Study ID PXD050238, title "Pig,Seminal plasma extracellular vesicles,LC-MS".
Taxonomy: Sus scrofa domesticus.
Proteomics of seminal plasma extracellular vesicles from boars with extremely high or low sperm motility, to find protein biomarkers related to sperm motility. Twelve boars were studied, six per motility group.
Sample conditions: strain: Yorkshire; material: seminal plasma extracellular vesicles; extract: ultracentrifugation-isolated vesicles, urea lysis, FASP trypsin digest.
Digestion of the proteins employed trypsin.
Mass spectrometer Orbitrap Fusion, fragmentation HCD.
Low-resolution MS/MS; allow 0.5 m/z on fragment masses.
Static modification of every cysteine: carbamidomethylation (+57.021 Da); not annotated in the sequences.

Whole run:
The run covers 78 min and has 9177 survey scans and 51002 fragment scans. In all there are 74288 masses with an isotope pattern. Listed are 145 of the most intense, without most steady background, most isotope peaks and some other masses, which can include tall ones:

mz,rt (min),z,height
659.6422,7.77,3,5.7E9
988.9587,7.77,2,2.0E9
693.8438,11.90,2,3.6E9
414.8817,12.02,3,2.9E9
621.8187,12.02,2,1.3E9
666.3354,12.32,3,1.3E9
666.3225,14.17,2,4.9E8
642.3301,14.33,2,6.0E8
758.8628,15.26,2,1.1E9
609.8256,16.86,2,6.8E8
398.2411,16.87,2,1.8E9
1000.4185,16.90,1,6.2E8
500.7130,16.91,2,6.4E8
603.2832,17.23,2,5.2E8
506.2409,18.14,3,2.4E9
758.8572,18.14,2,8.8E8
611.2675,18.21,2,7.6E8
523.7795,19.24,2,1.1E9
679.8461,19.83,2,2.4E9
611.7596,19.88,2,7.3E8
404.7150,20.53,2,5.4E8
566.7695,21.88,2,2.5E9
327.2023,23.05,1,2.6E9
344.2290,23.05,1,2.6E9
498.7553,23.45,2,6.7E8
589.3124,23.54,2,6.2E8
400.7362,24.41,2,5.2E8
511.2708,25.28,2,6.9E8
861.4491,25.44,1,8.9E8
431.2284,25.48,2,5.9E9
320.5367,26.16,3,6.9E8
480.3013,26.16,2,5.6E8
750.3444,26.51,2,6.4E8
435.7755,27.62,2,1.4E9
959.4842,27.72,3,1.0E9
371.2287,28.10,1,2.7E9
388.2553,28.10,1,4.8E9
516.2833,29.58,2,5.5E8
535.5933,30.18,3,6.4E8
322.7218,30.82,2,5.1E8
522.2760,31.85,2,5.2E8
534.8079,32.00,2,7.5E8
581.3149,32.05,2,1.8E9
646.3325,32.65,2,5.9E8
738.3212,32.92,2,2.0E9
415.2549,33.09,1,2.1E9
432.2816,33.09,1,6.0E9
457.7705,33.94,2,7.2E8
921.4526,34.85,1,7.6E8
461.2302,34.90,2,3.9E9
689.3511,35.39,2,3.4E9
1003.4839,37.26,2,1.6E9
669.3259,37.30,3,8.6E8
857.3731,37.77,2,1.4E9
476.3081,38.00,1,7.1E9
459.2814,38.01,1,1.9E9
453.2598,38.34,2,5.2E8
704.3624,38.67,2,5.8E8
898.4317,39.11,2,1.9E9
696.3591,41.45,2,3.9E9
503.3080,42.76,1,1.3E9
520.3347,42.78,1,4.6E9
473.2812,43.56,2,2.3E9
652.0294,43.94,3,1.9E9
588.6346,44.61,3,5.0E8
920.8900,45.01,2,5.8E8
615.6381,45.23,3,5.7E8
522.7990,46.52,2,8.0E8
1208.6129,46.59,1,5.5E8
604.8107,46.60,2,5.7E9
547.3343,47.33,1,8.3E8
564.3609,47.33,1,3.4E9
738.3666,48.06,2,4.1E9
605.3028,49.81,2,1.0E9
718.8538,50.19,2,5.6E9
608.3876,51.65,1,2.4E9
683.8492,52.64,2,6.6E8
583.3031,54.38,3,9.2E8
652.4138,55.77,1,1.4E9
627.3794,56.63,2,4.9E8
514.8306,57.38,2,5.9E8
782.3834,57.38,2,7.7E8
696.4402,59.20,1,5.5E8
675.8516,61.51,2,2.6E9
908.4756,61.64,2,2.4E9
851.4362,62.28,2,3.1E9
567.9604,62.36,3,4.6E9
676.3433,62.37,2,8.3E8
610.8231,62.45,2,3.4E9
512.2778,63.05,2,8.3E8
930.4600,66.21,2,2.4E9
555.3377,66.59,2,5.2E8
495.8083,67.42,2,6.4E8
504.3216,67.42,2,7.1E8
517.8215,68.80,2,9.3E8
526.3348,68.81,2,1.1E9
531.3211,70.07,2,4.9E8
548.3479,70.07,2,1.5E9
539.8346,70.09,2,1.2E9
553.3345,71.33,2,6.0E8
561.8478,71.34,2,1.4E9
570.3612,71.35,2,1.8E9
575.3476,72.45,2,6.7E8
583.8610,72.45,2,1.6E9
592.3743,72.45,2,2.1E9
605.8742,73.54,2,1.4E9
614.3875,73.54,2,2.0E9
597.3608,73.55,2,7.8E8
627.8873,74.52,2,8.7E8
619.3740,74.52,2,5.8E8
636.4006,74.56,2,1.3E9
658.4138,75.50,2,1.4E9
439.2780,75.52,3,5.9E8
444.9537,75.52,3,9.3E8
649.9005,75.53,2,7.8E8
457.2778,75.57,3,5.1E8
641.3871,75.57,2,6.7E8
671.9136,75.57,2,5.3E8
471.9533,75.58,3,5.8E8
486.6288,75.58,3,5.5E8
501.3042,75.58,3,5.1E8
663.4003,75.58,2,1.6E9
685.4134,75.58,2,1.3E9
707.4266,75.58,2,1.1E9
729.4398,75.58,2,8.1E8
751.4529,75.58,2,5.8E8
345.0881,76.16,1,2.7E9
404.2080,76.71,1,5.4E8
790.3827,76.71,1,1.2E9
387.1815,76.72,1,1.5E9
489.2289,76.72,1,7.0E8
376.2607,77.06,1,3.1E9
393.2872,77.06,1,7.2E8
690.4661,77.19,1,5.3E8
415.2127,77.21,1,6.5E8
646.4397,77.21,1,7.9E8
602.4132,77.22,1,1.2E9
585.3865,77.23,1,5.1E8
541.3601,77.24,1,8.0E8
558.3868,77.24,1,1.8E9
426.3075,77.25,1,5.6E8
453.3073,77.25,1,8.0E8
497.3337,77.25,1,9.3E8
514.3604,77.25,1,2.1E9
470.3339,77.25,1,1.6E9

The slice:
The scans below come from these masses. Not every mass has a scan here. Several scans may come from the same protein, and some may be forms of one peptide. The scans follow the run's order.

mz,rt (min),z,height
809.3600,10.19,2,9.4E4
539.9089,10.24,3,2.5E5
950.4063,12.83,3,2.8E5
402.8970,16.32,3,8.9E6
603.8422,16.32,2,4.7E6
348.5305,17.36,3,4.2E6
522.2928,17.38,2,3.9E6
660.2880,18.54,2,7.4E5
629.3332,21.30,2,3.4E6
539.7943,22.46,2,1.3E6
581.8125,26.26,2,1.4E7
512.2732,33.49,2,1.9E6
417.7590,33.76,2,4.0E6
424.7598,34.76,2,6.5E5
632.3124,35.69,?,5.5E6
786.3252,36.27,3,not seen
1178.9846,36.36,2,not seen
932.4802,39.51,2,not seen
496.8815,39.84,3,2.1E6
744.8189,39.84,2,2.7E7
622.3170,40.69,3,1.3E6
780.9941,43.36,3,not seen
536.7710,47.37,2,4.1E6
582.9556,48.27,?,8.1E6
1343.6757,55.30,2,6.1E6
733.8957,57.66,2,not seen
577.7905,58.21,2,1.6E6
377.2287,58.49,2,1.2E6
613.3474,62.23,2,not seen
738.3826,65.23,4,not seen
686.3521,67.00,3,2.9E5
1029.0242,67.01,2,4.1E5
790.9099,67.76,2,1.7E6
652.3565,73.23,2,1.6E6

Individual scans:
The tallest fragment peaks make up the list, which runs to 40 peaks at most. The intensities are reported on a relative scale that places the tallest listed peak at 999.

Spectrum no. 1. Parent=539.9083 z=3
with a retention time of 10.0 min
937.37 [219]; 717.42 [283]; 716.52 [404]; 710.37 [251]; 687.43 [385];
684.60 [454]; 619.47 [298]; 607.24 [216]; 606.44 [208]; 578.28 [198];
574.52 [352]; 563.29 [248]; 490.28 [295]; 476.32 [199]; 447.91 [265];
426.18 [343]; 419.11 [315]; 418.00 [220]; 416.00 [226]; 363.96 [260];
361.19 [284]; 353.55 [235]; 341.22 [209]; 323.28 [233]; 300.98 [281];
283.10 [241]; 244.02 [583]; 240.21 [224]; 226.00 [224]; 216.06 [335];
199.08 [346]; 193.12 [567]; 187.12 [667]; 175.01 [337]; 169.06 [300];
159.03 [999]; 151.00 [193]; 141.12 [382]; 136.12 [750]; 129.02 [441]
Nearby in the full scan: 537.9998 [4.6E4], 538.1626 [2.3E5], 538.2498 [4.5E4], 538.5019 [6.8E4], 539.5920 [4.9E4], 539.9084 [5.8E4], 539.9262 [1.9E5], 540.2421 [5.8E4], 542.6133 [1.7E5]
Matches:
- DAGYSTEM[Oxidation]KEESVR | almost certain
Protein: L-fuconate dehydratase (A0A8D0X955)
Labelled peaks:
m/z 175.01: y1 +R
m/z 361.19: y3 +SV
m/z 490.28: y4 +E
m/z 619.47: y5 +E
m/z 447.91: y7++ +M[Oxidation]K
m/z 606.44: y10++ +STE
m/z 716.52: y12++ +GY
m/z 187.12: b2 +DA
m/z 244.02: b3 +G
m/z 169.06: b2-H2O
m/z 226.00: b3-H2O
m/z 476.32: b5-H2O
m/z 353.55: b7-H2O++
m/z 159.03: a2
m/z 216.06: a3
m/z 136.12: Imm-Y

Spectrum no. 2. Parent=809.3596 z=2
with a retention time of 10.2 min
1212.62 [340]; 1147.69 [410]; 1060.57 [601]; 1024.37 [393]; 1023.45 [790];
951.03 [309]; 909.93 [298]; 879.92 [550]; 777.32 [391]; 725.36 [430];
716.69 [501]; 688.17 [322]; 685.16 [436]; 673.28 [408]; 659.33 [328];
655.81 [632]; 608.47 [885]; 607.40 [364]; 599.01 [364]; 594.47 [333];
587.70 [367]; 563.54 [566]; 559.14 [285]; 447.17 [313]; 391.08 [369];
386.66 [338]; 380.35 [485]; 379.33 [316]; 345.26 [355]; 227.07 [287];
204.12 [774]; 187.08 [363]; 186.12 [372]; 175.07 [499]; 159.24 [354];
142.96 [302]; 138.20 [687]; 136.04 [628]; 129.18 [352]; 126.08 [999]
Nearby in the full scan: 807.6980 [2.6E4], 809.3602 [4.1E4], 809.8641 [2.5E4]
Matches:
- DAGYSTEM[Oxidation]KEESVR | highly likely
Protein: L-fuconate dehydratase (A0A8D0X955)
Labelled peaks:
m/z 175.07: y1 +R
m/z 1023.45: y8
m/z 227.07: b3-NH3
m/z 159.24: a2
m/z 136.04: Imm-Y
m/z 1024.37: y8 isotope

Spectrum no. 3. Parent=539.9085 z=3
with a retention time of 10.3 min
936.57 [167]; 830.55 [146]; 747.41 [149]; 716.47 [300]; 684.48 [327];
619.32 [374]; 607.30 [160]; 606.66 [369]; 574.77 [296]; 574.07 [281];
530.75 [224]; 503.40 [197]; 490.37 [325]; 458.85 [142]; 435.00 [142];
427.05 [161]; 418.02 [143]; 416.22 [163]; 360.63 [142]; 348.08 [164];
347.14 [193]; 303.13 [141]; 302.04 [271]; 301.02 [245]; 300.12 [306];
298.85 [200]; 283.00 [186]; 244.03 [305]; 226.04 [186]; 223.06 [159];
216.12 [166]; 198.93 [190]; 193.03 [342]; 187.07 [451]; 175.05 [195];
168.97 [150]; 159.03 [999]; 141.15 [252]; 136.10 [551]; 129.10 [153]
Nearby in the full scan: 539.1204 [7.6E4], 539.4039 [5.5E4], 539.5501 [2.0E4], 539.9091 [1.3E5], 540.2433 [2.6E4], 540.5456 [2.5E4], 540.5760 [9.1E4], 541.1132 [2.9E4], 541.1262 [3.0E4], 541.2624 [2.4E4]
The same precursor as scan 1 and at about the same time. Shared peaks include that scan's b2, b3, y1, y4, y5, y10++ and y12++.
Matches:
- DAGYSTEM[Oxidation]KEESVR | almost certain
Protein: L-fuconate dehydratase (A0A8D0X955)
Labelled peaks:
m/z 175.05: y1 +R
m/z 490.37: y4 +ESV
m/z 619.32: y5 +E
m/z 747.41: y6 +K
m/z 606.66: y10++
m/z 716.47: y12++ +GY
m/z 187.07: b2 +DA
m/z 244.03: b3 +G
m/z 503.40: y8-H2O++
m/z 168.97: b2-H2O
m/z 226.04: b3-H2O
m/z 159.03: a2
m/z 216.12: a3
m/z 136.10: Imm-Y

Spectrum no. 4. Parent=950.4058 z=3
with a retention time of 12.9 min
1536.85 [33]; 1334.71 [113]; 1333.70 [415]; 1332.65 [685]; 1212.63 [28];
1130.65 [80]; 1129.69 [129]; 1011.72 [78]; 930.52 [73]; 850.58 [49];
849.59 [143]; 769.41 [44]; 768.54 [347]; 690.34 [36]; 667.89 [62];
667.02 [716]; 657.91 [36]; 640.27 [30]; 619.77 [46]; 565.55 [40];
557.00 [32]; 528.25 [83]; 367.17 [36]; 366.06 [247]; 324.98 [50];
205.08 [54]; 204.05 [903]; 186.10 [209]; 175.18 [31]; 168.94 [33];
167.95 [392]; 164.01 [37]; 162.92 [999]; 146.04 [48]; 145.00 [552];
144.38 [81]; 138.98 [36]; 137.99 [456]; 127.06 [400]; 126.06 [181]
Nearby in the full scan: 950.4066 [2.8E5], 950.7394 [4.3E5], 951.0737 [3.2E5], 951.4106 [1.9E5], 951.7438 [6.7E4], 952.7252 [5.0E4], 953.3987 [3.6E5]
Matches: no reliable match

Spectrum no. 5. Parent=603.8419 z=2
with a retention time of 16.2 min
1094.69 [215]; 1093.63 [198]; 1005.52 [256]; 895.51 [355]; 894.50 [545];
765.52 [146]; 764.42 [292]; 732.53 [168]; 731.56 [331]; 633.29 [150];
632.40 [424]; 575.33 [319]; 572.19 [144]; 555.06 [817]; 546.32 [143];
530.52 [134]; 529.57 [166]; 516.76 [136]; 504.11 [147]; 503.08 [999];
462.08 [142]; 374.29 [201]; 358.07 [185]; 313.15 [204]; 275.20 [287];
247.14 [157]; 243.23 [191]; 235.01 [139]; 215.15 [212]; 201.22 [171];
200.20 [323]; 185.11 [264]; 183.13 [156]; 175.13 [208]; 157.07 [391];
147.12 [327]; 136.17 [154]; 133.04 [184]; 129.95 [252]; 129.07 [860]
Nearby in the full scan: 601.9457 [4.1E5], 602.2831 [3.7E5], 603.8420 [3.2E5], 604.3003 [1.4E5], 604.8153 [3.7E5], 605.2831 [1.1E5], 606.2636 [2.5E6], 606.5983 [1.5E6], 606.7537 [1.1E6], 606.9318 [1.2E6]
Matches:
- IAQYVEEVKK | almost certain
Protein: Syntaxin-2 (A0A4X1UP92)
Labelled peaks:
m/z 147.12: y1 +K
m/z 275.20: y2 +K
m/z 374.29: y3 +V
m/z 632.40: y5 +EE
m/z 731.56: y6 +V
m/z 894.50: y7 +Y
m/z 1093.63: y9 +AQ
m/z 185.11: b2 +IA
m/z 313.15: b3 +Q
m/z 575.33: b5 +YV
m/z 129.07: y1-H2O
m/z 1005.52: y8-NH3
m/z 157.07: a2
m/z 136.17: Imm-Y
m/z 633.29: y5 isotope
m/z 732.53: y6 isotope
m/z 895.51: y7 isotope

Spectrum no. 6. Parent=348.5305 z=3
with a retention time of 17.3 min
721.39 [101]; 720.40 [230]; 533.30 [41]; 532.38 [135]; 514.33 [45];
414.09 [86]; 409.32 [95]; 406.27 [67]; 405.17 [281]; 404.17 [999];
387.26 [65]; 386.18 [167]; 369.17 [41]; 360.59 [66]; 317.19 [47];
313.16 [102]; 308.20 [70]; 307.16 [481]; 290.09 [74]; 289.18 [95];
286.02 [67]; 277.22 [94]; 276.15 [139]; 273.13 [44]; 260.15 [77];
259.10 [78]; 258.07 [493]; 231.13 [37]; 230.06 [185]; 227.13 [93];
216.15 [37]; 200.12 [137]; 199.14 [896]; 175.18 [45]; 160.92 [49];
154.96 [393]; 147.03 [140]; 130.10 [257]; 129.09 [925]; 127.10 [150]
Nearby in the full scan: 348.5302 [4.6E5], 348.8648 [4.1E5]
Matches:
- LIPGMKPCK | almost certain
Protein: WAP domain-containing protein (WFDC10AL, A0A8D0J2P9)
Labelled peaks:
m/z 147.03: y1 +K
m/z 307.16: y2 +C
m/z 404.17: y3 +P
m/z 532.38: y4 +K
m/z 720.40: y6 +GM
m/z 409.32: y7++ +P
m/z 227.13: b2 +LI
m/z 369.17: b7++
m/z 129.09: y1-H2O
m/z 289.18: y2-H2O
m/z 386.18: y3-H2O
m/z 199.14: a2
m/z 405.17: y3 isotope
m/z 533.30: y4 isotope
m/z 721.39: y6 isotope

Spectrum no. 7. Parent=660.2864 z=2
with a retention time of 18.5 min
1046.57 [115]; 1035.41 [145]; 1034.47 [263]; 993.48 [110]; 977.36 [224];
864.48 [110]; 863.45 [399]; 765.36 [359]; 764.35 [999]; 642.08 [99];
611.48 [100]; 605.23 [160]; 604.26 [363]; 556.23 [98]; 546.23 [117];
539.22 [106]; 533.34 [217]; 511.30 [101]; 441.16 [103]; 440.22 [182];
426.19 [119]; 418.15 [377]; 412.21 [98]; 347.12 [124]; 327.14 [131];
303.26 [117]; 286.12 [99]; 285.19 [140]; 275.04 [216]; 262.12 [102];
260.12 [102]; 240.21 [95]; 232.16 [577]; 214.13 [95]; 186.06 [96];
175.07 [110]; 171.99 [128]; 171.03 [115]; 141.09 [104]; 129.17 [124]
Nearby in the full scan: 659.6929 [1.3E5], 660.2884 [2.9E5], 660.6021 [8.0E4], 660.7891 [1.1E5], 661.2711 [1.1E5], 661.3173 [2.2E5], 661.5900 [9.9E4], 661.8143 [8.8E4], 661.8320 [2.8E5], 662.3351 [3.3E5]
Matches:
- GDLGNVCADADGR | almost certain
Protein: Copper chaperone for superoxide dismutase (CCS, Q6PWT7)
Labelled peaks:
m/z 175.07: y1 +R
m/z 232.16: y2 +G
m/z 347.12: y3 +D
m/z 418.15: y4 +A
m/z 533.34: y5 +D
m/z 604.26: y6 +A
m/z 764.35: y7 +C
m/z 863.45: y8 +V
m/z 977.36: y9 +N
m/z 1034.47: y10 +G
m/z 556.23: b6
m/z 214.13: y2-H2O
m/z 440.22: b5-NH3
m/z 539.22: b6-NH3
m/z 605.23: y6 isotope
m/z 765.36: y7 isotope
m/z 864.48: y8 isotope
m/z 1035.41: y10 isotope

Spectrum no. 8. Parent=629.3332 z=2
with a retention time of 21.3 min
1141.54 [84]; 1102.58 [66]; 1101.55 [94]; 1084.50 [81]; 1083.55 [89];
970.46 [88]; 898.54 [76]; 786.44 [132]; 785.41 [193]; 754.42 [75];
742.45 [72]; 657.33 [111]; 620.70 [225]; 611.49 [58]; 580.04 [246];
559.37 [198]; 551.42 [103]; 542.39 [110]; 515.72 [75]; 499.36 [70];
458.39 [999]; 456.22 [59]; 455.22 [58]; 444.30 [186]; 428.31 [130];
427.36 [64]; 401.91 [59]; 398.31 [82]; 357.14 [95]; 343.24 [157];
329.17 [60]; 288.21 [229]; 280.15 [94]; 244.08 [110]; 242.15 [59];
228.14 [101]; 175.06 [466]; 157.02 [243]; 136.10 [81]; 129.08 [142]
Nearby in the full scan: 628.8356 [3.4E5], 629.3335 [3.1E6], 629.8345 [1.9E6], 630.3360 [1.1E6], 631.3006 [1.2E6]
Matches:
- VGADLQDDIRR | almost certain
Protein: L-fuconate dehydratase (A0A8D0X955)
Labelled peaks:
m/z 175.06: y1 +R
m/z 444.30: y3 +IR
m/z 559.37: y4 +D
m/z 401.91: y6++ +QD
m/z 458.39: y7++ +L
m/z 515.72: y8++ +D
m/z 1101.55: y9 +A
m/z 551.42: y9++
m/z 580.04: y10++ +G
m/z 157.02: b2 +VG
m/z 228.14: b3 +A
m/z 343.24: b4 +D
m/z 456.22: b5 +L
m/z 1083.55: b10
m/z 427.36: y3-NH3
m/z 657.33: y5-NH3
m/z 785.41: y6-NH3
m/z 898.54: y7-NH3
m/z 1141.54: y10-NH3
m/z 129.08: a2
m/z 1102.58: y9 isotope

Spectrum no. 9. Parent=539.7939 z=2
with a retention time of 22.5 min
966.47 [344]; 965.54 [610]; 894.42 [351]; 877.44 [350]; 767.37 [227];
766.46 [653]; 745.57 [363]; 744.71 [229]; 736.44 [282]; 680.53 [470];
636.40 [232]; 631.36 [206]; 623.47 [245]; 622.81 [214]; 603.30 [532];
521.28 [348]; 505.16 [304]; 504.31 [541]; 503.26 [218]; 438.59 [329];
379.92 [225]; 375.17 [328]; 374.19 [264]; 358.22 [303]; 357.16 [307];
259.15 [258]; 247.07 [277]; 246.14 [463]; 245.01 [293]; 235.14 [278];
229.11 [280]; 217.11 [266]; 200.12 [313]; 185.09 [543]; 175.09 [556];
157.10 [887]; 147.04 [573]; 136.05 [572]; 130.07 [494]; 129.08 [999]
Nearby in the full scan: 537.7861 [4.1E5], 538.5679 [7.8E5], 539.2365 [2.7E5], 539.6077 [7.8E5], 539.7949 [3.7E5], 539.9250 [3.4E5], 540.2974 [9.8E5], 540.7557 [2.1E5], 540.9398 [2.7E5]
Against scan 5, the neutral mass is about 128.10 Da lighter. Recurring here: that scan's b2 and y1. Moved by the same mass: scan 5's y3 to 246.14 (y2 here), y5 to 504.31 (y4 here), y6 to 603.30 (y5 here), y7 to 766.46 (y6 here), y9 to 965.54 (y8 here).
Matches:
- IAQYVEEVK | almost certain
Protein: Syntaxin-2 (A0A4X1UP92)
Labelled peaks:
m/z 147.04: y1 +K
m/z 246.14: y2 +V
m/z 375.17: y3 +E
m/z 504.31: y4 +E
m/z 603.30: y5 +V
m/z 766.46: y6 +Y
m/z 894.42: y7 +Q
m/z 965.54: y8 +A
m/z 185.09: b2 +IA
m/z 129.08: y1-H2O
m/z 229.11: y2-NH3
m/z 157.10: a2
m/z 136.05: Imm-Y
m/z 767.37: y6 isotope
m/z 966.47: y8 isotope

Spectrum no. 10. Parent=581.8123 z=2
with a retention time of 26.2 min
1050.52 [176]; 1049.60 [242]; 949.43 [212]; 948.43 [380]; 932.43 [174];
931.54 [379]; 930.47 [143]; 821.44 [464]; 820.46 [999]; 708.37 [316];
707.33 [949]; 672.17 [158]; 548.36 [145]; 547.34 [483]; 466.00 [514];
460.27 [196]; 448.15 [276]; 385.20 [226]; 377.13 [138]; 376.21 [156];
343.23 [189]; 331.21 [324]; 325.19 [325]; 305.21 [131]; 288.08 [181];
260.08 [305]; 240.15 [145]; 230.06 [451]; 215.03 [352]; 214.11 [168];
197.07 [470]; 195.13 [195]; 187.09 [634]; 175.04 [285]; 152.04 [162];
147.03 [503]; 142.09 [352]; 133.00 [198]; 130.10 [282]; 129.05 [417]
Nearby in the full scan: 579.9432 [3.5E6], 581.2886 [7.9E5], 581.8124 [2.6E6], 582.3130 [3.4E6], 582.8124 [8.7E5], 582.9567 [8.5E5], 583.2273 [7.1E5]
Matches:
- LTQLCSEALK | almost certain
Protein: L-fuconate dehydratase (A0A8D0X955)
Labelled peaks:
m/z 147.03: y1 +K
m/z 260.08: y2 +L
m/z 331.21: y3 +A
m/z 460.27: y4 +E
m/z 547.34: y5 +S
m/z 707.33: y6 +C
m/z 820.46: y7 +L
m/z 948.43: y8 +Q
m/z 1049.60: y9 +T
m/z 215.03: b2 +LT
m/z 343.23: b3 +Q
m/z 129.05: y1-H2O
m/z 930.47: y8-H2O
m/z 197.07: b2-H2O
m/z 325.19: b3-H2O
m/z 187.09: a2
m/z 548.36: y5 isotope
m/z 708.37: y6 isotope
m/z 821.44: y7 isotope
m/z 949.43: y8 isotope
m/z 1050.52: y9 isotope

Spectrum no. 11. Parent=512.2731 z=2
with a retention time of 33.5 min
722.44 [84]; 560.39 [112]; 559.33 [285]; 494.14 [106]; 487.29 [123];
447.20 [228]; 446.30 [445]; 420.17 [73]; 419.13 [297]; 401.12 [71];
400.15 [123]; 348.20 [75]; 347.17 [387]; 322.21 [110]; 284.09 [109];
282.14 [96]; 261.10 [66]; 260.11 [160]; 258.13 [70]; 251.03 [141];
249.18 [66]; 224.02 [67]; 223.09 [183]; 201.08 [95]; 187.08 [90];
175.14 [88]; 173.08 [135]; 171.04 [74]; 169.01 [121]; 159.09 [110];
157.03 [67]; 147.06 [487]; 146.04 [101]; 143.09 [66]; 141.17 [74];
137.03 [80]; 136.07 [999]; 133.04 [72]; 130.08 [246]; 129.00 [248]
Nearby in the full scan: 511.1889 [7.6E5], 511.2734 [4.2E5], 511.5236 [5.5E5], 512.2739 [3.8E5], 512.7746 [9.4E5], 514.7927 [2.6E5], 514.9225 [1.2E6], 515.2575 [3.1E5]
Matches:
- EGDYIVSIK | almost certain
Protein: Rhophilin-2 (RHPN2, A0A8D0Q766)
Labelled peaks:
m/z 147.06: y1 +K
m/z 260.11: y2 +I
m/z 347.17: y3 +S
m/z 446.30: y4 +V
m/z 559.33: y5 +I
m/z 722.44: y6 +Y
m/z 419.13: y7++ +D
m/z 187.08: b2 +EG
m/z 129.00: y1-H2O
m/z 169.01: b2-H2O
m/z 284.09: b3-H2O
m/z 159.09: a2
m/z 136.07: Imm-Y
m/z 560.39: y5 isotope

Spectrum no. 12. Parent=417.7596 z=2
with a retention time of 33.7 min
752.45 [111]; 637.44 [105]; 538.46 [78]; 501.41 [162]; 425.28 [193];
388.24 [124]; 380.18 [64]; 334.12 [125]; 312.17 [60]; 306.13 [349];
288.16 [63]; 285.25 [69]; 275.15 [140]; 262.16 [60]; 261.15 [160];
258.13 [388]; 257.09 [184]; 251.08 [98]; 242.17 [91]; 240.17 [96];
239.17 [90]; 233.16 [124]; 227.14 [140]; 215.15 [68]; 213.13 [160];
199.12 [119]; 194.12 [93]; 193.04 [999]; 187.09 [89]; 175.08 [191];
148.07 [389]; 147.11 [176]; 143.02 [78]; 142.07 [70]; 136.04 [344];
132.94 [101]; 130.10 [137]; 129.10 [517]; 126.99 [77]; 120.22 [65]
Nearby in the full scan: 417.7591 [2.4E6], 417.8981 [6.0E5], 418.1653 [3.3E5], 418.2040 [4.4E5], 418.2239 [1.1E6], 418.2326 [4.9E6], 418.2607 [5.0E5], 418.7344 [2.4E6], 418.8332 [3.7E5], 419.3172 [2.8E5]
Matches:
- FGEILKK | more likely than not
- VFSLLQK | less likely
Protein: Adenosine kinase (ADK, A0A4X1SPA3), if the peptide is right
Labelled peaks for the leading candidate:
m/z 147.11: y1 +K
m/z 275.15: y2 +K
m/z 388.24: y3 +L
m/z 501.41: y4 +I
m/z 251.08: y4++
m/z 334.12: b3 +FGE
m/z 129.10: y1-H2O
m/z 257.09: y2-H2O
m/z 258.13: y2-NH3
m/z 187.09: b2-H2O
m/z 306.13: a3

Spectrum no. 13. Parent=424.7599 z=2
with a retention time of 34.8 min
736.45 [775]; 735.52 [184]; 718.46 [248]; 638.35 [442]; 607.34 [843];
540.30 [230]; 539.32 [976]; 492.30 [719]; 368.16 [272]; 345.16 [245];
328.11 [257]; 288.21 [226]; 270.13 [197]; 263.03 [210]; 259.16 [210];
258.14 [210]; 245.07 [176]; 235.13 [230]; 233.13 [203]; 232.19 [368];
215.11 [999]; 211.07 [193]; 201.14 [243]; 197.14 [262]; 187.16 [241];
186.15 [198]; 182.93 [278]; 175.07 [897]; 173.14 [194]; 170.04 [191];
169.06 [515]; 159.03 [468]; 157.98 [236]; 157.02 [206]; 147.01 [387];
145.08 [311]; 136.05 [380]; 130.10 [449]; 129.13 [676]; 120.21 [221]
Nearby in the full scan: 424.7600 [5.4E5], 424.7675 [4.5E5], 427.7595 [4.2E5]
Matches:
- LSRFGLR | almost certain
Protein: MKS transition zone complex subunit 1 (MKS1, A0A8D0XIG5)
Labelled peaks:
m/z 175.07: y1 +R
m/z 288.21: y2 +L
m/z 345.16: y3 +G
m/z 492.30: y4 +F
m/z 735.52: y6 +SR
m/z 368.16: y6++
m/z 201.14: b2 +LS
m/z 157.02: y1-H2O
m/z 157.98: y1-NH3
m/z 270.13: y2-H2O
m/z 328.11: y3-NH3
m/z 718.46: y6-NH3
m/z 173.14: a2
m/z 120.21: Imm-F

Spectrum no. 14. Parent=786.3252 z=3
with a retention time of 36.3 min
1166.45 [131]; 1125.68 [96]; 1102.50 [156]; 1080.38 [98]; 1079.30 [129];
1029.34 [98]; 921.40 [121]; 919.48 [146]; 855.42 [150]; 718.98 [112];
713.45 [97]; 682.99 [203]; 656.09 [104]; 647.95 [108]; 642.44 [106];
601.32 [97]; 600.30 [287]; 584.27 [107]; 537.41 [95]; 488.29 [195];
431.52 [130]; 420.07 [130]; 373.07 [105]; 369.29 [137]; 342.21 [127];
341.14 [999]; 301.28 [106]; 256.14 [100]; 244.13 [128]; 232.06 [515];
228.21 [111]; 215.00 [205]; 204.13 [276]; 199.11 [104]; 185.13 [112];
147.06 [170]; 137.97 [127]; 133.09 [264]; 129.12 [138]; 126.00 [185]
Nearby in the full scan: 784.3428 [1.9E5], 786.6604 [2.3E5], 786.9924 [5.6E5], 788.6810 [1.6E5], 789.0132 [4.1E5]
Matches:
- ACPTGLLCCSASCGN[Deamidated]VCM[Oxidation]PPK | highly likely
Protein: WAP domain-containing protein (WFDC10AL, A0A8D0J2P9)
Labelled peaks:
m/z 147.06: y1 +K
m/z 244.13: y2 +P
m/z 341.14: y3 +P
m/z 488.29: y4 +M[Oxidation]
m/z 919.48: y8
m/z 1079.30: y9 +C
m/z 1166.45: y10 +S
m/z 232.06: b2 +AC
m/z 600.30: b6
m/z 713.45: b7 +L
m/z 129.12: y1-H2O
m/z 204.13: a2
m/z 855.42: b16++ or b8-H2O
m/z 601.32: b6 isotope
m/z 1080.38: y9 isotope

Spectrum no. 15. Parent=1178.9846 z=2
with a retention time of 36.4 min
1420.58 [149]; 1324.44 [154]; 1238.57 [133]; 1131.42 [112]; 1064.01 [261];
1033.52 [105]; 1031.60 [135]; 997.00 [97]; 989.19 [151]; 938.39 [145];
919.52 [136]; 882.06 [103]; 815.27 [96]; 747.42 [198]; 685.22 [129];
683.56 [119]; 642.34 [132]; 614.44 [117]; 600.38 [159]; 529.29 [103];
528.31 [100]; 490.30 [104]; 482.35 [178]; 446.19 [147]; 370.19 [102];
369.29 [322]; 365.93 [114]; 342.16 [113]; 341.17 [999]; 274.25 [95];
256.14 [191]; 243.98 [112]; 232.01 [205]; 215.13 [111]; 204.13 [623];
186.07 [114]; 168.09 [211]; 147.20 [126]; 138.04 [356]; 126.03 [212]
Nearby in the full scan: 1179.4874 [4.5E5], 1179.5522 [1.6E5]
The same neutral mass as scan 14, in a different charge state and at about the same time. Shared peaks include that scan's b2, b6, y1, y2, y3 and y8.
Matches:
- ACPTGLLCCSASCGN[Deamidated]VCM[Oxidation]PPK | highly likely
Protein: WAP domain-containing protein (WFDC10AL, A0A8D0J2P9)
Labelled peaks:
m/z 147.20: y1 +K
m/z 243.98: y2 +P
m/z 341.17: y3 +P
m/z 747.42: y6 +VCM[Oxidation]
m/z 919.52: y8 +GN[Deamidated]
m/z 1324.44: y12
m/z 232.01: b2 +AC
m/z 600.38: b6
m/z 1033.52: b9 +LCC
m/z 1420.58: b13-H2O
m/z 204.13: a2

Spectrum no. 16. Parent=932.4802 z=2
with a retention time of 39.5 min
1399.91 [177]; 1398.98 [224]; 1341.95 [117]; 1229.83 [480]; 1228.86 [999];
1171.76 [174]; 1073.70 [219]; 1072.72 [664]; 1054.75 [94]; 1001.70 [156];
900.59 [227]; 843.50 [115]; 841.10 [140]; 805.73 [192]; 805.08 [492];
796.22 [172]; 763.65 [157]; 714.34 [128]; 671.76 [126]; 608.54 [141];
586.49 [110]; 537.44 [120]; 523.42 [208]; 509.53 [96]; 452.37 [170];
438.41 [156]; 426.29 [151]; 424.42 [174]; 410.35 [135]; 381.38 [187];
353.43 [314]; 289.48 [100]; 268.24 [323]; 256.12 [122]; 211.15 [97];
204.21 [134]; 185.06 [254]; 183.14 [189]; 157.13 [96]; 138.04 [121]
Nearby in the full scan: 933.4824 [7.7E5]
Matches:
- ALAPLGIGVATGEQCHNR | almost certain
Protein: L-fuconate dehydratase (A0A8D0X955)
Labelled peaks:
m/z 289.48: y2 +NR
m/z 426.29: y3 +H
m/z 586.49: y4 +C
m/z 714.34: y5 +Q
m/z 843.50: y6 +E
m/z 900.59: y7 +G
m/z 1001.70: y8 +T
m/z 1072.72: y9 +A
m/z 1171.76: y10 +V
m/z 1228.86: y11 +G
m/z 1341.95: y12 +I
m/z 671.76: y12++
m/z 1398.98: y13 +G
m/z 805.08: y15++ +PL
m/z 256.12: b3 +ALA
m/z 353.43: b4 +P
m/z 523.42: b6 +LG
m/z 1054.75: y9-H2O
m/z 796.22: y15-H2O++
m/z 438.41: a5
m/z 608.54: a7
m/z 157.13: a2 or y1-H2O
m/z 1073.70: y9 isotope
m/z 1229.83: y11 isotope
m/z 1399.91: y13 isotope

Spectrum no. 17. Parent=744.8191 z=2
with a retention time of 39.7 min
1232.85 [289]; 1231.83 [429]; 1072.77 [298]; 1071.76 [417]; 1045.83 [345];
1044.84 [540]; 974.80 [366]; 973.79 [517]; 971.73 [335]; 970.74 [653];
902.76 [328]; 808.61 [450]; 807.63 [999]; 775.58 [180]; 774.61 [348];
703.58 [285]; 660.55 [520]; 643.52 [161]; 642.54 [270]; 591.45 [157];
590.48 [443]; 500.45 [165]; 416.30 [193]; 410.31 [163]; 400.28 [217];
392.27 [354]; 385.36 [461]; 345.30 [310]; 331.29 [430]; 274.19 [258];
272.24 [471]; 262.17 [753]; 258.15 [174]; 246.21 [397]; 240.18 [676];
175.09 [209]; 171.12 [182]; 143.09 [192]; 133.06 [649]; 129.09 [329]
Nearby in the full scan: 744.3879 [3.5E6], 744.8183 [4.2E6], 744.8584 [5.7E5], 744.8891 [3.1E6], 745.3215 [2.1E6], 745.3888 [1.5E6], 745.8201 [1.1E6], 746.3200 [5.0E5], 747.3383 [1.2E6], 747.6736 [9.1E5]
Matches:
- EQCTYFCDLPR | almost certain
Protein: WAP domain-containing protein (WFDC10AL, A0A8D0J2P9)
Labelled peaks:
m/z 175.09: y1 +R
m/z 272.24: y2 +P
m/z 385.36: y3 +L
m/z 500.45: y4 +D
m/z 660.55: y5 +C
m/z 807.63: y6 +F
m/z 970.74: y7 +Y
m/z 1071.76: y8 +T
m/z 1231.83: y9 +C
m/z 258.15: b2 +EQ
m/z 642.54: y5-H2O
m/z 240.18: b2-H2O
m/z 400.28: b3-H2O
m/z 808.61: y6 isotope
m/z 971.73: y7 isotope
m/z 1072.77: y8 isotope
m/z 1232.85: y9 isotope

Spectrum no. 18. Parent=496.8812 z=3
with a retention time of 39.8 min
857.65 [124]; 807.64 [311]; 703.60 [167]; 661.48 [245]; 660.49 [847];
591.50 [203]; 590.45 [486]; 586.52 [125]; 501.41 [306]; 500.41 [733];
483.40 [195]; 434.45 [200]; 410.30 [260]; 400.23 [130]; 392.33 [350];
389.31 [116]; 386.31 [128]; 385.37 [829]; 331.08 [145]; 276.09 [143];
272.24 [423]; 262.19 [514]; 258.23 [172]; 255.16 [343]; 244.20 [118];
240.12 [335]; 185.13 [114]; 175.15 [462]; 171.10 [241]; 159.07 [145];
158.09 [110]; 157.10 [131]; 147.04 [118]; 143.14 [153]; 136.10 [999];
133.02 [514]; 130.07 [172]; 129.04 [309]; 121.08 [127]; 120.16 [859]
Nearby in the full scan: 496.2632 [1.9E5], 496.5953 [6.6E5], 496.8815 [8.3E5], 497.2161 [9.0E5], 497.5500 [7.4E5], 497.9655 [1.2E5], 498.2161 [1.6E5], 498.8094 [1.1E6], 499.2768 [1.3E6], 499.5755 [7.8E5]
The same neutral mass as scan 17, in a different charge state and at about the same time. Recurring here: scan 17's b2, y1, y2, y3, y4, y5 and y6.
Matches:
- EQCTYFCDLPR | almost certain
Protein: WAP domain-containing protein (WFDC10AL, A0A8D0J2P9)
Labelled peaks:
m/z 175.15: y1 +R
m/z 272.24: y2 +P
m/z 385.37: y3 +L
m/z 500.41: y4 +D
m/z 660.49: y5 +C
m/z 331.08: y5++
m/z 807.64: y6 +F
m/z 258.23: b2 +EQ
m/z 483.40: y4-NH3
m/z 400.23: b3-H2O
m/z 120.16: Imm-F
m/z 136.10: Imm-Y
m/z 386.31: y3 isotope
m/z 501.41: y4 isotope
m/z 661.48: y5 isotope

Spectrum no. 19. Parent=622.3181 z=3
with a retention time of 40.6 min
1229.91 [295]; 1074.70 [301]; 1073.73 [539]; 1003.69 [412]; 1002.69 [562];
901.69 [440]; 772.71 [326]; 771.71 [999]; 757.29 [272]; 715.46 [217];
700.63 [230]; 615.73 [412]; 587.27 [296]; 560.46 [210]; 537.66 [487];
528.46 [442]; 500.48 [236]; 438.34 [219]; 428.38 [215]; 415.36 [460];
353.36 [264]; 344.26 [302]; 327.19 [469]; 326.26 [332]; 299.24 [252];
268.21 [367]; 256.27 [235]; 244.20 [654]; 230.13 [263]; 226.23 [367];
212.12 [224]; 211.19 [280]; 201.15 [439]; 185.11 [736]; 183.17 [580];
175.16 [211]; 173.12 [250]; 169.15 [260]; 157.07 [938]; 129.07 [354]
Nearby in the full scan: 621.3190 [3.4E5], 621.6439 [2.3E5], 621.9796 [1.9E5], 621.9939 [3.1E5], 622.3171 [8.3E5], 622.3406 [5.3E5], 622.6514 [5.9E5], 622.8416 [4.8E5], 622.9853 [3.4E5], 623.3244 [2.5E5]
Matches:
- ALAPLGIGVATGEQCHN[Deamidated]R | highly likely
Protein: L-fuconate dehydratase (A0A8D0X955)
Labelled peaks:
m/z 175.16: y1 +R
m/z 715.46: y5
m/z 901.69: y7 +GE
m/z 1002.69: y8 +T
m/z 1073.73: y9 +A
m/z 537.66: y9++
m/z 1229.91: y11 +GV
m/z 615.73: y11++
m/z 700.63: y13++ +GI
m/z 757.29: y14++ +L
m/z 256.27: b3 +ALA
m/z 353.36: b4 +P
m/z 1003.69: y8 isotope
m/z 1074.70: y9 isotope

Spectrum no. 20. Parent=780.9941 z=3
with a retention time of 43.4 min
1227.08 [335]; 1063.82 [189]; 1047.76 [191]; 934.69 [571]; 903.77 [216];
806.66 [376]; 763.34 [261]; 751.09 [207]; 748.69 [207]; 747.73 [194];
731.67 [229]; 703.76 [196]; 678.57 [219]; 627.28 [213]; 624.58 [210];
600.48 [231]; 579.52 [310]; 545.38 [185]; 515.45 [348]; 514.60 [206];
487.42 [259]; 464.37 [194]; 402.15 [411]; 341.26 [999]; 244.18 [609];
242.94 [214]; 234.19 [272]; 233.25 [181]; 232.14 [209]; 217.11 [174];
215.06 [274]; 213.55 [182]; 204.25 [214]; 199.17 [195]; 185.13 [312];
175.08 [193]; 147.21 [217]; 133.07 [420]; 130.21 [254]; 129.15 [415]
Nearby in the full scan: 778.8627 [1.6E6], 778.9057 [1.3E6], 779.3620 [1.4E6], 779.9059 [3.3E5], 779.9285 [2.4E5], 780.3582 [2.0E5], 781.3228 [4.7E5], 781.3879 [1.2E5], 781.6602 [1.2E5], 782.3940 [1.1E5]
Relative to scan 14, this peptide measures about 15.99 Da lighter. The peaks in common include that scan's b2, b6, y1, y2 and y3. Shifted by that mass: that scan's y8 to 903.77.
Matches:
- ACPTGLLCCSASCGN[Deamidated]VCMPPK | highly likely
Protein: WAP domain-containing protein (WFDC10AL, A0A8D0J2P9)
Labelled peaks:
m/z 147.21: y1 +K
m/z 244.18: y2 +P
m/z 341.26: y3 +P
m/z 731.67: y6 +VCM
m/z 903.77: y8 +GN[Deamidated]
m/z 1063.82: y9 +C
m/z 232.14: b2 +AC
m/z 487.42: b5 +PTG
m/z 600.48: b6 +L
m/z 748.69: b14++
m/z 129.15: y1-H2O
m/z 204.25: a2

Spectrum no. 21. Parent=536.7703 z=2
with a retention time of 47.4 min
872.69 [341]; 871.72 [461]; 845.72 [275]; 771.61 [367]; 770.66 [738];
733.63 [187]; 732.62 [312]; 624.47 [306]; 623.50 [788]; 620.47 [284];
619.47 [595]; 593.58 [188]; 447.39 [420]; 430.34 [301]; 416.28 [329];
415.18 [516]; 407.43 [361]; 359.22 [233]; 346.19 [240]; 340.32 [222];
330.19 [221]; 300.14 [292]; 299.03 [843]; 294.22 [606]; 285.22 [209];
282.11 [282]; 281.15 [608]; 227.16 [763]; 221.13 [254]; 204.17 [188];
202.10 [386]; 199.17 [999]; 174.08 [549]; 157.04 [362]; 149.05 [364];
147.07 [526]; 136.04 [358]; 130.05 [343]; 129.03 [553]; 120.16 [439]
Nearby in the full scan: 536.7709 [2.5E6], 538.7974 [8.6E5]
Matches:
- NSTFSELFK | highly likely
Protein: Transketolase (TKT, A0A8D2BKD7)
Labelled peaks:
m/z 147.07: y1 +K
m/z 294.22: y2 +F
m/z 407.43: y3 +L
m/z 623.50: y5 +SE
m/z 770.66: y6 +F
m/z 871.72: y7 +T
m/z 202.10: b2 +NS
m/z 285.22: b3-H2O
m/z 174.08: a2
m/z 120.16: Imm-F
m/z 624.47: y5 isotope
m/z 771.61: y6 isotope

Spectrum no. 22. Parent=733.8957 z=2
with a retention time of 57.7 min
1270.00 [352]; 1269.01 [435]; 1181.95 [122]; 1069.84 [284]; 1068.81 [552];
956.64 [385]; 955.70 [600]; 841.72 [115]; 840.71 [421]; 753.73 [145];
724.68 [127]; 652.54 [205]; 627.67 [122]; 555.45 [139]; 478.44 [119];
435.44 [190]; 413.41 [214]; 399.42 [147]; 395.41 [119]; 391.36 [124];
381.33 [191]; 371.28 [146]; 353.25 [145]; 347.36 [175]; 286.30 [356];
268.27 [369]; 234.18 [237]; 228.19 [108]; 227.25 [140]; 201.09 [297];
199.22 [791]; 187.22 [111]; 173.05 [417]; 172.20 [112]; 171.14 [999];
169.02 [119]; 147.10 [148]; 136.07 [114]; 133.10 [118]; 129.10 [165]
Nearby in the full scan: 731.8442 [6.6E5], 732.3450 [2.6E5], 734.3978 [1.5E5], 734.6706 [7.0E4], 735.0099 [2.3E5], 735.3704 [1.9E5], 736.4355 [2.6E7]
Matches:
- VVSLLDSTSSMLSK | almost certain
Protein: Rhophilin-2 (RHPN2, A0A8D0Q766)
Labelled peaks:
m/z 147.10: y1 +K
m/z 234.18: y2 +S
m/z 347.36: y3 +L
m/z 478.44: y4 +M
m/z 652.54: y6 +SS
m/z 753.73: y7 +T
m/z 840.71: y8 +S
m/z 955.70: y9 +D
m/z 1068.81: y10 +L
m/z 1181.95: y11 +L
m/z 1269.01: y12 +S
m/z 199.22: b2 +VV
m/z 286.30: b3 +S
m/z 399.42: b4 +L
m/z 627.67: b6 +LD
m/z 268.27: b3-H2O
m/z 381.33: b4-H2O
m/z 171.14: a2
m/z 841.72: y8 isotope
m/z 956.64: y9 isotope
m/z 1069.84: y10 isotope
m/z 1270.00: y12 isotope

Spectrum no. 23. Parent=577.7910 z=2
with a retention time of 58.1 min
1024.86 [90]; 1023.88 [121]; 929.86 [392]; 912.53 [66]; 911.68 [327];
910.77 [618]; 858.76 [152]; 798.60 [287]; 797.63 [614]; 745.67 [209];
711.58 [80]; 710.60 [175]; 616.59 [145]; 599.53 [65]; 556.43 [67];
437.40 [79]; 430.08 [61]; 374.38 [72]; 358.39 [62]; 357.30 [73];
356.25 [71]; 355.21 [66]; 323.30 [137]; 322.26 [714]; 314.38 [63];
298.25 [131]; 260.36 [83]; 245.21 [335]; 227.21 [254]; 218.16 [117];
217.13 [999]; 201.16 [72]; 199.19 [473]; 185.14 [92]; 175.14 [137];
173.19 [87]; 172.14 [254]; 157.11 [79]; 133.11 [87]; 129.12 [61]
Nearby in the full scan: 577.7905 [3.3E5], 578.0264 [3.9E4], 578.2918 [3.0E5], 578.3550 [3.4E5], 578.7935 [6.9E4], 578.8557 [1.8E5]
Matches:
- MLLSCIDFR | almost certain
Protein: L-fuconate dehydratase (A0A8D0X955)
Labelled peaks:
m/z 175.14: y1 +R
m/z 322.26: y2 +F
m/z 437.40: y3 +D
m/z 710.60: y5 +CI
m/z 797.63: y6 +S
m/z 910.77: y7 +L
m/z 1023.88: y8 +L
m/z 245.21: b2 +ML
m/z 227.21: b2-H2O
m/z 217.13: a2
m/z 711.58: y5 isotope
m/z 798.60: y6 isotope
m/z 911.68: y7 isotope
m/z 1024.86: y8 isotope

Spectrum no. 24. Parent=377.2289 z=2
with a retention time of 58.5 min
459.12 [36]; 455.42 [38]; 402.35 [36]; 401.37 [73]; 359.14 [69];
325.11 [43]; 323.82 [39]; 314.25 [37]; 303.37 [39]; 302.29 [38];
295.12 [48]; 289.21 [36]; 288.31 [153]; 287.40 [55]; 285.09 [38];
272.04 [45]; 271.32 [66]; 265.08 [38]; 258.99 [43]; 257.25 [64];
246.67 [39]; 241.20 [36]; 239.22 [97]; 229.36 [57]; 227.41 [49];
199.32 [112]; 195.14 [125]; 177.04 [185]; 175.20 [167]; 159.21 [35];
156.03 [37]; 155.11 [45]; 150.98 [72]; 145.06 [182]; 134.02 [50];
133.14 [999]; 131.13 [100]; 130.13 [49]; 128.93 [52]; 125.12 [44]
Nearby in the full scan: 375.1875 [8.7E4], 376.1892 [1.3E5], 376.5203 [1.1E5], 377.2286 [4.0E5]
Matches: unidentified

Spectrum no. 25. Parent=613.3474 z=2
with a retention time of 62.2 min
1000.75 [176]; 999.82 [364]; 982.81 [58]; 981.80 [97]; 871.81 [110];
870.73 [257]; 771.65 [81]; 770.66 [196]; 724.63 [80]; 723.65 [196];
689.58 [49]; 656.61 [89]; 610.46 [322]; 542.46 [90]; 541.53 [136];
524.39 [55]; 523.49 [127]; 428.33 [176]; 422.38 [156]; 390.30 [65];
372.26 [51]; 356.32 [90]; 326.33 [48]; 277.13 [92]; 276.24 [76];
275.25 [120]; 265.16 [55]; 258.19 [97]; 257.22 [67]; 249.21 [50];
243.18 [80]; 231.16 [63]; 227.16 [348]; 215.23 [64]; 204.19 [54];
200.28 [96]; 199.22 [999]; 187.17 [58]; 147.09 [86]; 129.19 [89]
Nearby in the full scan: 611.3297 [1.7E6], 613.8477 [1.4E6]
Matches:
- LIEFLSTFQK | almost certain
Protein: a variant or close relative of Calcium binding protein 39 (CAB39, A0A4X1TIX1)
Labelled peaks:
m/z 147.09: y1 +K
m/z 275.25: y2 +Q
m/z 422.38: y3 +F
m/z 523.49: y4 +T
m/z 610.46: y5 +S
m/z 723.65: y6 +L
m/z 870.73: y7 +F
m/z 999.82: y8 +E
m/z 227.16: b2 +LI
m/z 356.32: b3 +E
m/z 129.19: y1-H2O
m/z 257.22: y2-H2O
m/z 258.19: y2-NH3
m/z 199.22: a2
m/z 524.39: y4 isotope
m/z 724.63: y6 isotope
m/z 871.81: y7 isotope
m/z 1000.75: y8 isotope

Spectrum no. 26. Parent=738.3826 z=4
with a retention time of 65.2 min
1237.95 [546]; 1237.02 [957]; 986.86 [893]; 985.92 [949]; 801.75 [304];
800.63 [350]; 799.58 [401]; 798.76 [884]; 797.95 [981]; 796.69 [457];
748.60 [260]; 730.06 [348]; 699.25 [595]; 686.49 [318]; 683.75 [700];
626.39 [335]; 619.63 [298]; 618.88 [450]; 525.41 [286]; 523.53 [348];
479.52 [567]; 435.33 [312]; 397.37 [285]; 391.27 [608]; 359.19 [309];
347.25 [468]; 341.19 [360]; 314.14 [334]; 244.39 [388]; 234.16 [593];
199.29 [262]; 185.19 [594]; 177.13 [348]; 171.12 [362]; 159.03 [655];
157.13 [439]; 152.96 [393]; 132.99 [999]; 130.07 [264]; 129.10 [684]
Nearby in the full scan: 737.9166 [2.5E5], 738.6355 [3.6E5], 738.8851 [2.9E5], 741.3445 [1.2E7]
Matches:
- LAEFKPLWIEEPTCPDDILGHAAISK | almost certain
Protein: L-fuconate dehydratase (A0A8D0X955)
Labelled peaks:
m/z 234.16: y2 +SK
m/z 347.25: y3 +I
m/z 626.39: y6 +HAA
m/z 683.75: y7 +G
m/z 796.69: y8 +L
m/z 699.25: y13++
m/z 797.95: y15++ +PT
m/z 185.19: b2 +LA
m/z 686.49: b6
m/z 314.14: b3 or y6++
m/z 1237.02: y12 or y22-H2O++
m/z 159.03: Imm-W

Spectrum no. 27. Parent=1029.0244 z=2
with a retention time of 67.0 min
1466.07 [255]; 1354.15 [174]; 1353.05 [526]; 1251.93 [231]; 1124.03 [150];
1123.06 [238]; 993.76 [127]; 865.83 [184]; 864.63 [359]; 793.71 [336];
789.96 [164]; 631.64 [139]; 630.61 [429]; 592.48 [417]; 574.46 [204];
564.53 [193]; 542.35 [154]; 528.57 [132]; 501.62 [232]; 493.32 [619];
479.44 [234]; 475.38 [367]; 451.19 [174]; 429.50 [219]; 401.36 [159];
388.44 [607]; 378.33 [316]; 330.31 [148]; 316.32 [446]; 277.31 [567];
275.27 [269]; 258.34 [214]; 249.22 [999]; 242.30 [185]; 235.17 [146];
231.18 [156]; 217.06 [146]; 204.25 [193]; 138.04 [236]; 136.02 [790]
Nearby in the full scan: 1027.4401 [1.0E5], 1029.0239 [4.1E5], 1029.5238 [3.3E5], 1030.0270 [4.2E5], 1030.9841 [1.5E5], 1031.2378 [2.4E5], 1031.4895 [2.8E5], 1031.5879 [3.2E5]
Matches:
- YITDVLTEEEAYEILQK | almost certain
Protein: L-fuconate dehydratase (A0A8D0X955)
Labelled peaks:
m/z 275.27: y2 +QK
m/z 388.44: y3 +L
m/z 501.62: y4 +I
m/z 630.61: y5 +E
m/z 793.71: y6 +Y
m/z 864.63: y7 +A
m/z 993.76: y8 +E
m/z 1123.06: y9 +E
m/z 1251.93: y10 +E
m/z 1353.05: y11 +T
m/z 1466.07: y12 +L
m/z 277.31: b2 +YI
m/z 378.33: b3 +T
m/z 493.32: b4 +D
m/z 592.48: b5 +V
m/z 258.34: y2-NH3
m/z 475.38: b4-H2O
m/z 574.46: b5-H2O
m/z 249.22: a2
m/z 564.53: a5
m/z 631.64: y5 isotope
m/z 865.83: y7 isotope
m/z 1124.03: y9 isotope
m/z 1354.15: y11 isotope

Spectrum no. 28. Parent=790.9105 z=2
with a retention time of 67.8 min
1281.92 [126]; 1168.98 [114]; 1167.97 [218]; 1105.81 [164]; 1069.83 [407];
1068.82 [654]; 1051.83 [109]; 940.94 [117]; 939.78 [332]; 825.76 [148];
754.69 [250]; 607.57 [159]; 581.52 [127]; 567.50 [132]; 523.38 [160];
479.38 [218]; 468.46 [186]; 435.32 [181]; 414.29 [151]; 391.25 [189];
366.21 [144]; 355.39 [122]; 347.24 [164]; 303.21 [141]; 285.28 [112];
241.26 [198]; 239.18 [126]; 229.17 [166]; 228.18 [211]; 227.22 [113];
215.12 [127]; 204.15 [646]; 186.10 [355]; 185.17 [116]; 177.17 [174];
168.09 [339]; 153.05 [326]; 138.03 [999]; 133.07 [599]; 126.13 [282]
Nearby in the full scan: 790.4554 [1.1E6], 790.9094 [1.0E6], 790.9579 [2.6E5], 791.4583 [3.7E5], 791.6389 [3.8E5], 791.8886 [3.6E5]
Matches:
- ANIN[Deamidated]VENAFFTLAR | more likely than not
- AN[Deamidated]INVENAFFTLAR | less likely
Protein: small monomeric GTPase (A0A8D0PBR7)
Labelled peaks for the leading candidate:
m/z 607.57: y5
m/z 754.69: y6 +F
m/z 825.76: y7 +A
m/z 939.78: y8 +N
m/z 1068.82: y9 +E
m/z 1167.97: y10 +V
m/z 414.29: b4
m/z 1051.83: y9-NH3
m/z 940.94: y8 isotope
m/z 1069.83: y9 isotope
m/z 1168.98: y10 isotope

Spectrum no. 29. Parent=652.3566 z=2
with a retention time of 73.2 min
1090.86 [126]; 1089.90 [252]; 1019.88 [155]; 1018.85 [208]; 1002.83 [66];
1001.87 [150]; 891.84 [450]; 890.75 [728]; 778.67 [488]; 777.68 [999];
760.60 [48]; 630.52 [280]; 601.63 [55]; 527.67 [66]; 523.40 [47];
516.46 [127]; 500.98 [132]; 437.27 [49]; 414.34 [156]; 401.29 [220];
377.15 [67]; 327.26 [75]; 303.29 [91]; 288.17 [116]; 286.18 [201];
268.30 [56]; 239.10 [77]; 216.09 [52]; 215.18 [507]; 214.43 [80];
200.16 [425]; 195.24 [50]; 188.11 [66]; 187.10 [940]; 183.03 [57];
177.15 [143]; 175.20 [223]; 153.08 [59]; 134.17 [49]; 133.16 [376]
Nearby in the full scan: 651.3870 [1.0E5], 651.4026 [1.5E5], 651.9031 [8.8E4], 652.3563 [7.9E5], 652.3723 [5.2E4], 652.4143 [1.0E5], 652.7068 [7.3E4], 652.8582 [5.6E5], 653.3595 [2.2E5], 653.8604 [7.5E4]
Matches:
- DVAQIFNN[Deamidated]ILR | highly likely
Protein: Calcium binding protein 39 (CAB39, A0A4X1TIX1)
Labelled peaks:
m/z 175.20: y1 +R
m/z 288.17: y2 +L
m/z 401.29: y3 +I
m/z 516.46: y4 +N[Deamidated]
m/z 630.52: y5 +N
m/z 777.68: y6 +F
m/z 890.75: y7 +I
m/z 1018.85: y8 +Q
m/z 1089.90: y9 +A
m/z 215.18: b2 +DV
m/z 286.18: b3 +A
m/z 414.34: b4 +Q
m/z 268.30: b3-H2O
m/z 187.10: a2
m/z 778.67: y6 isotope
m/z 891.84: y7 isotope
m/z 1019.88: y8 isotope
m/z 1090.86: y9 isotope

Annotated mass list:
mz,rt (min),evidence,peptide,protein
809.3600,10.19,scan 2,DAGYSTEM[Oxidation]KEESVR,L-fuconate dehydratase (A0A8D0X955)
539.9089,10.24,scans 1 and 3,DAGYSTEM[Oxidation]KEESVR,L-fuconate dehydratase (A0A8D0X955)
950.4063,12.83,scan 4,no label,-
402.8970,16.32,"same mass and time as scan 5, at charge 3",IAQYVEEVKK,Syntaxin-2 (A0A4X1UP92)
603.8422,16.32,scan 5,IAQYVEEVKK,Syntaxin-2 (A0A4X1UP92)
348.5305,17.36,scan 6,LIPGMKPCK,WFDC10AL
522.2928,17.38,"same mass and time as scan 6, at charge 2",LIPGMKPCK,WFDC10AL
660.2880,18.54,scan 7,GDLGNVCADADGR,CCS
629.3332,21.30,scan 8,VGADLQDDIRR,L-fuconate dehydratase (A0A8D0X955)
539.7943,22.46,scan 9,IAQYVEEVK,Syntaxin-2 (A0A4X1UP92)
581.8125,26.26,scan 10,LTQLCSEALK,L-fuconate dehydratase (A0A8D0X955)
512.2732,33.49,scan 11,EGDYIVSIK,RHPN2
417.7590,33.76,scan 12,FGEILKK (uncertain),"ADK, if the peptide is right"
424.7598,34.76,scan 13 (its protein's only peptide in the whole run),LSRFGLR,MKS1 (rests on one peptide)
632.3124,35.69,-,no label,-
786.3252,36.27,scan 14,ACPTGLLCCSASCGN[Deamidated]VCM[Oxidation]PPK,WFDC10AL
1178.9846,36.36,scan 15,ACPTGLLCCSASCGN[Deamidated]VCM[Oxidation]PPK,WFDC10AL
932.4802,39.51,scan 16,ALAPLGIGVATGEQCHNR,L-fuconate dehydratase (A0A8D0X955)
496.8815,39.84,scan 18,EQCTYFCDLPR,WFDC10AL
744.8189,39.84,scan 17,EQCTYFCDLPR,WFDC10AL
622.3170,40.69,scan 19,ALAPLGIGVATGEQCHN[Deamidated]R,L-fuconate dehydratase (A0A8D0X955)
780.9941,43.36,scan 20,ACPTGLLCCSASCGN[Deamidated]VCMPPK,WFDC10AL
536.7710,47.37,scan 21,NSTFSELFK,TKT
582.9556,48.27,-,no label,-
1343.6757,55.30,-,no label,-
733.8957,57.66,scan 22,VVSLLDSTSSMLSK,RHPN2
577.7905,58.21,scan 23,MLLSCIDFR,L-fuconate dehydratase (A0A8D0X955)
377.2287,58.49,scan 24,no label,-
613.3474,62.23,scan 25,LIEFLSTFQK,a variant or close relative of CAB39
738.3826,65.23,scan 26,LAEFKPLWIEEPTCPDDILGHAAISK,L-fuconate dehydratase (A0A8D0X955)
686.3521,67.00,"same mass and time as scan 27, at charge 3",YITDVLTEEEAYEILQK,L-fuconate dehydratase (A0A8D0X955)
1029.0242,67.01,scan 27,YITDVLTEEEAYEILQK,L-fuconate dehydratase (A0A8D0X955)
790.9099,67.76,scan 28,ANIN[Deamidated]VENAFFTLAR (site uncertain),small monomeric GTPase (A0A8D0PBR7)
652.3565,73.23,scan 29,DVAQIFNN[Deamidated]ILR,CAB39

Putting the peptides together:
- Scans 1, 2, 3, 8, 10, 16, 19, 23, 26 and 27: 7 peptides of L-fuconate dehydratase (A0A8D0X955). These scans cover residues 145-170, 204-213, 223-233, 320-363 and 464-477 of its 496 residues.
- Scans 5 and 9: 2 peptides of Syntaxin-2 (A0A4X1UP92). These scans cover residues 46-55 of its 328 residues.
- Scans 6, 14, 15, 17, 18 and 20: 3 peptides of WAP domain-containing protein (WFDC10AL, A0A8D0J2P9). These scans cover residues 39-47 and 53-84 of its 108 residues.
- Scans 11 and 22: 2 peptides of Rhophilin-2 (RHPN2, A0A8D0Q766). These scans cover residues 554-562 and 590-603 of its 686 residues.
- Scans 25 and 29: 2 peptides of Calcium binding protein 39 (CAB39, A0A4X1TIX1) or of its close relatives.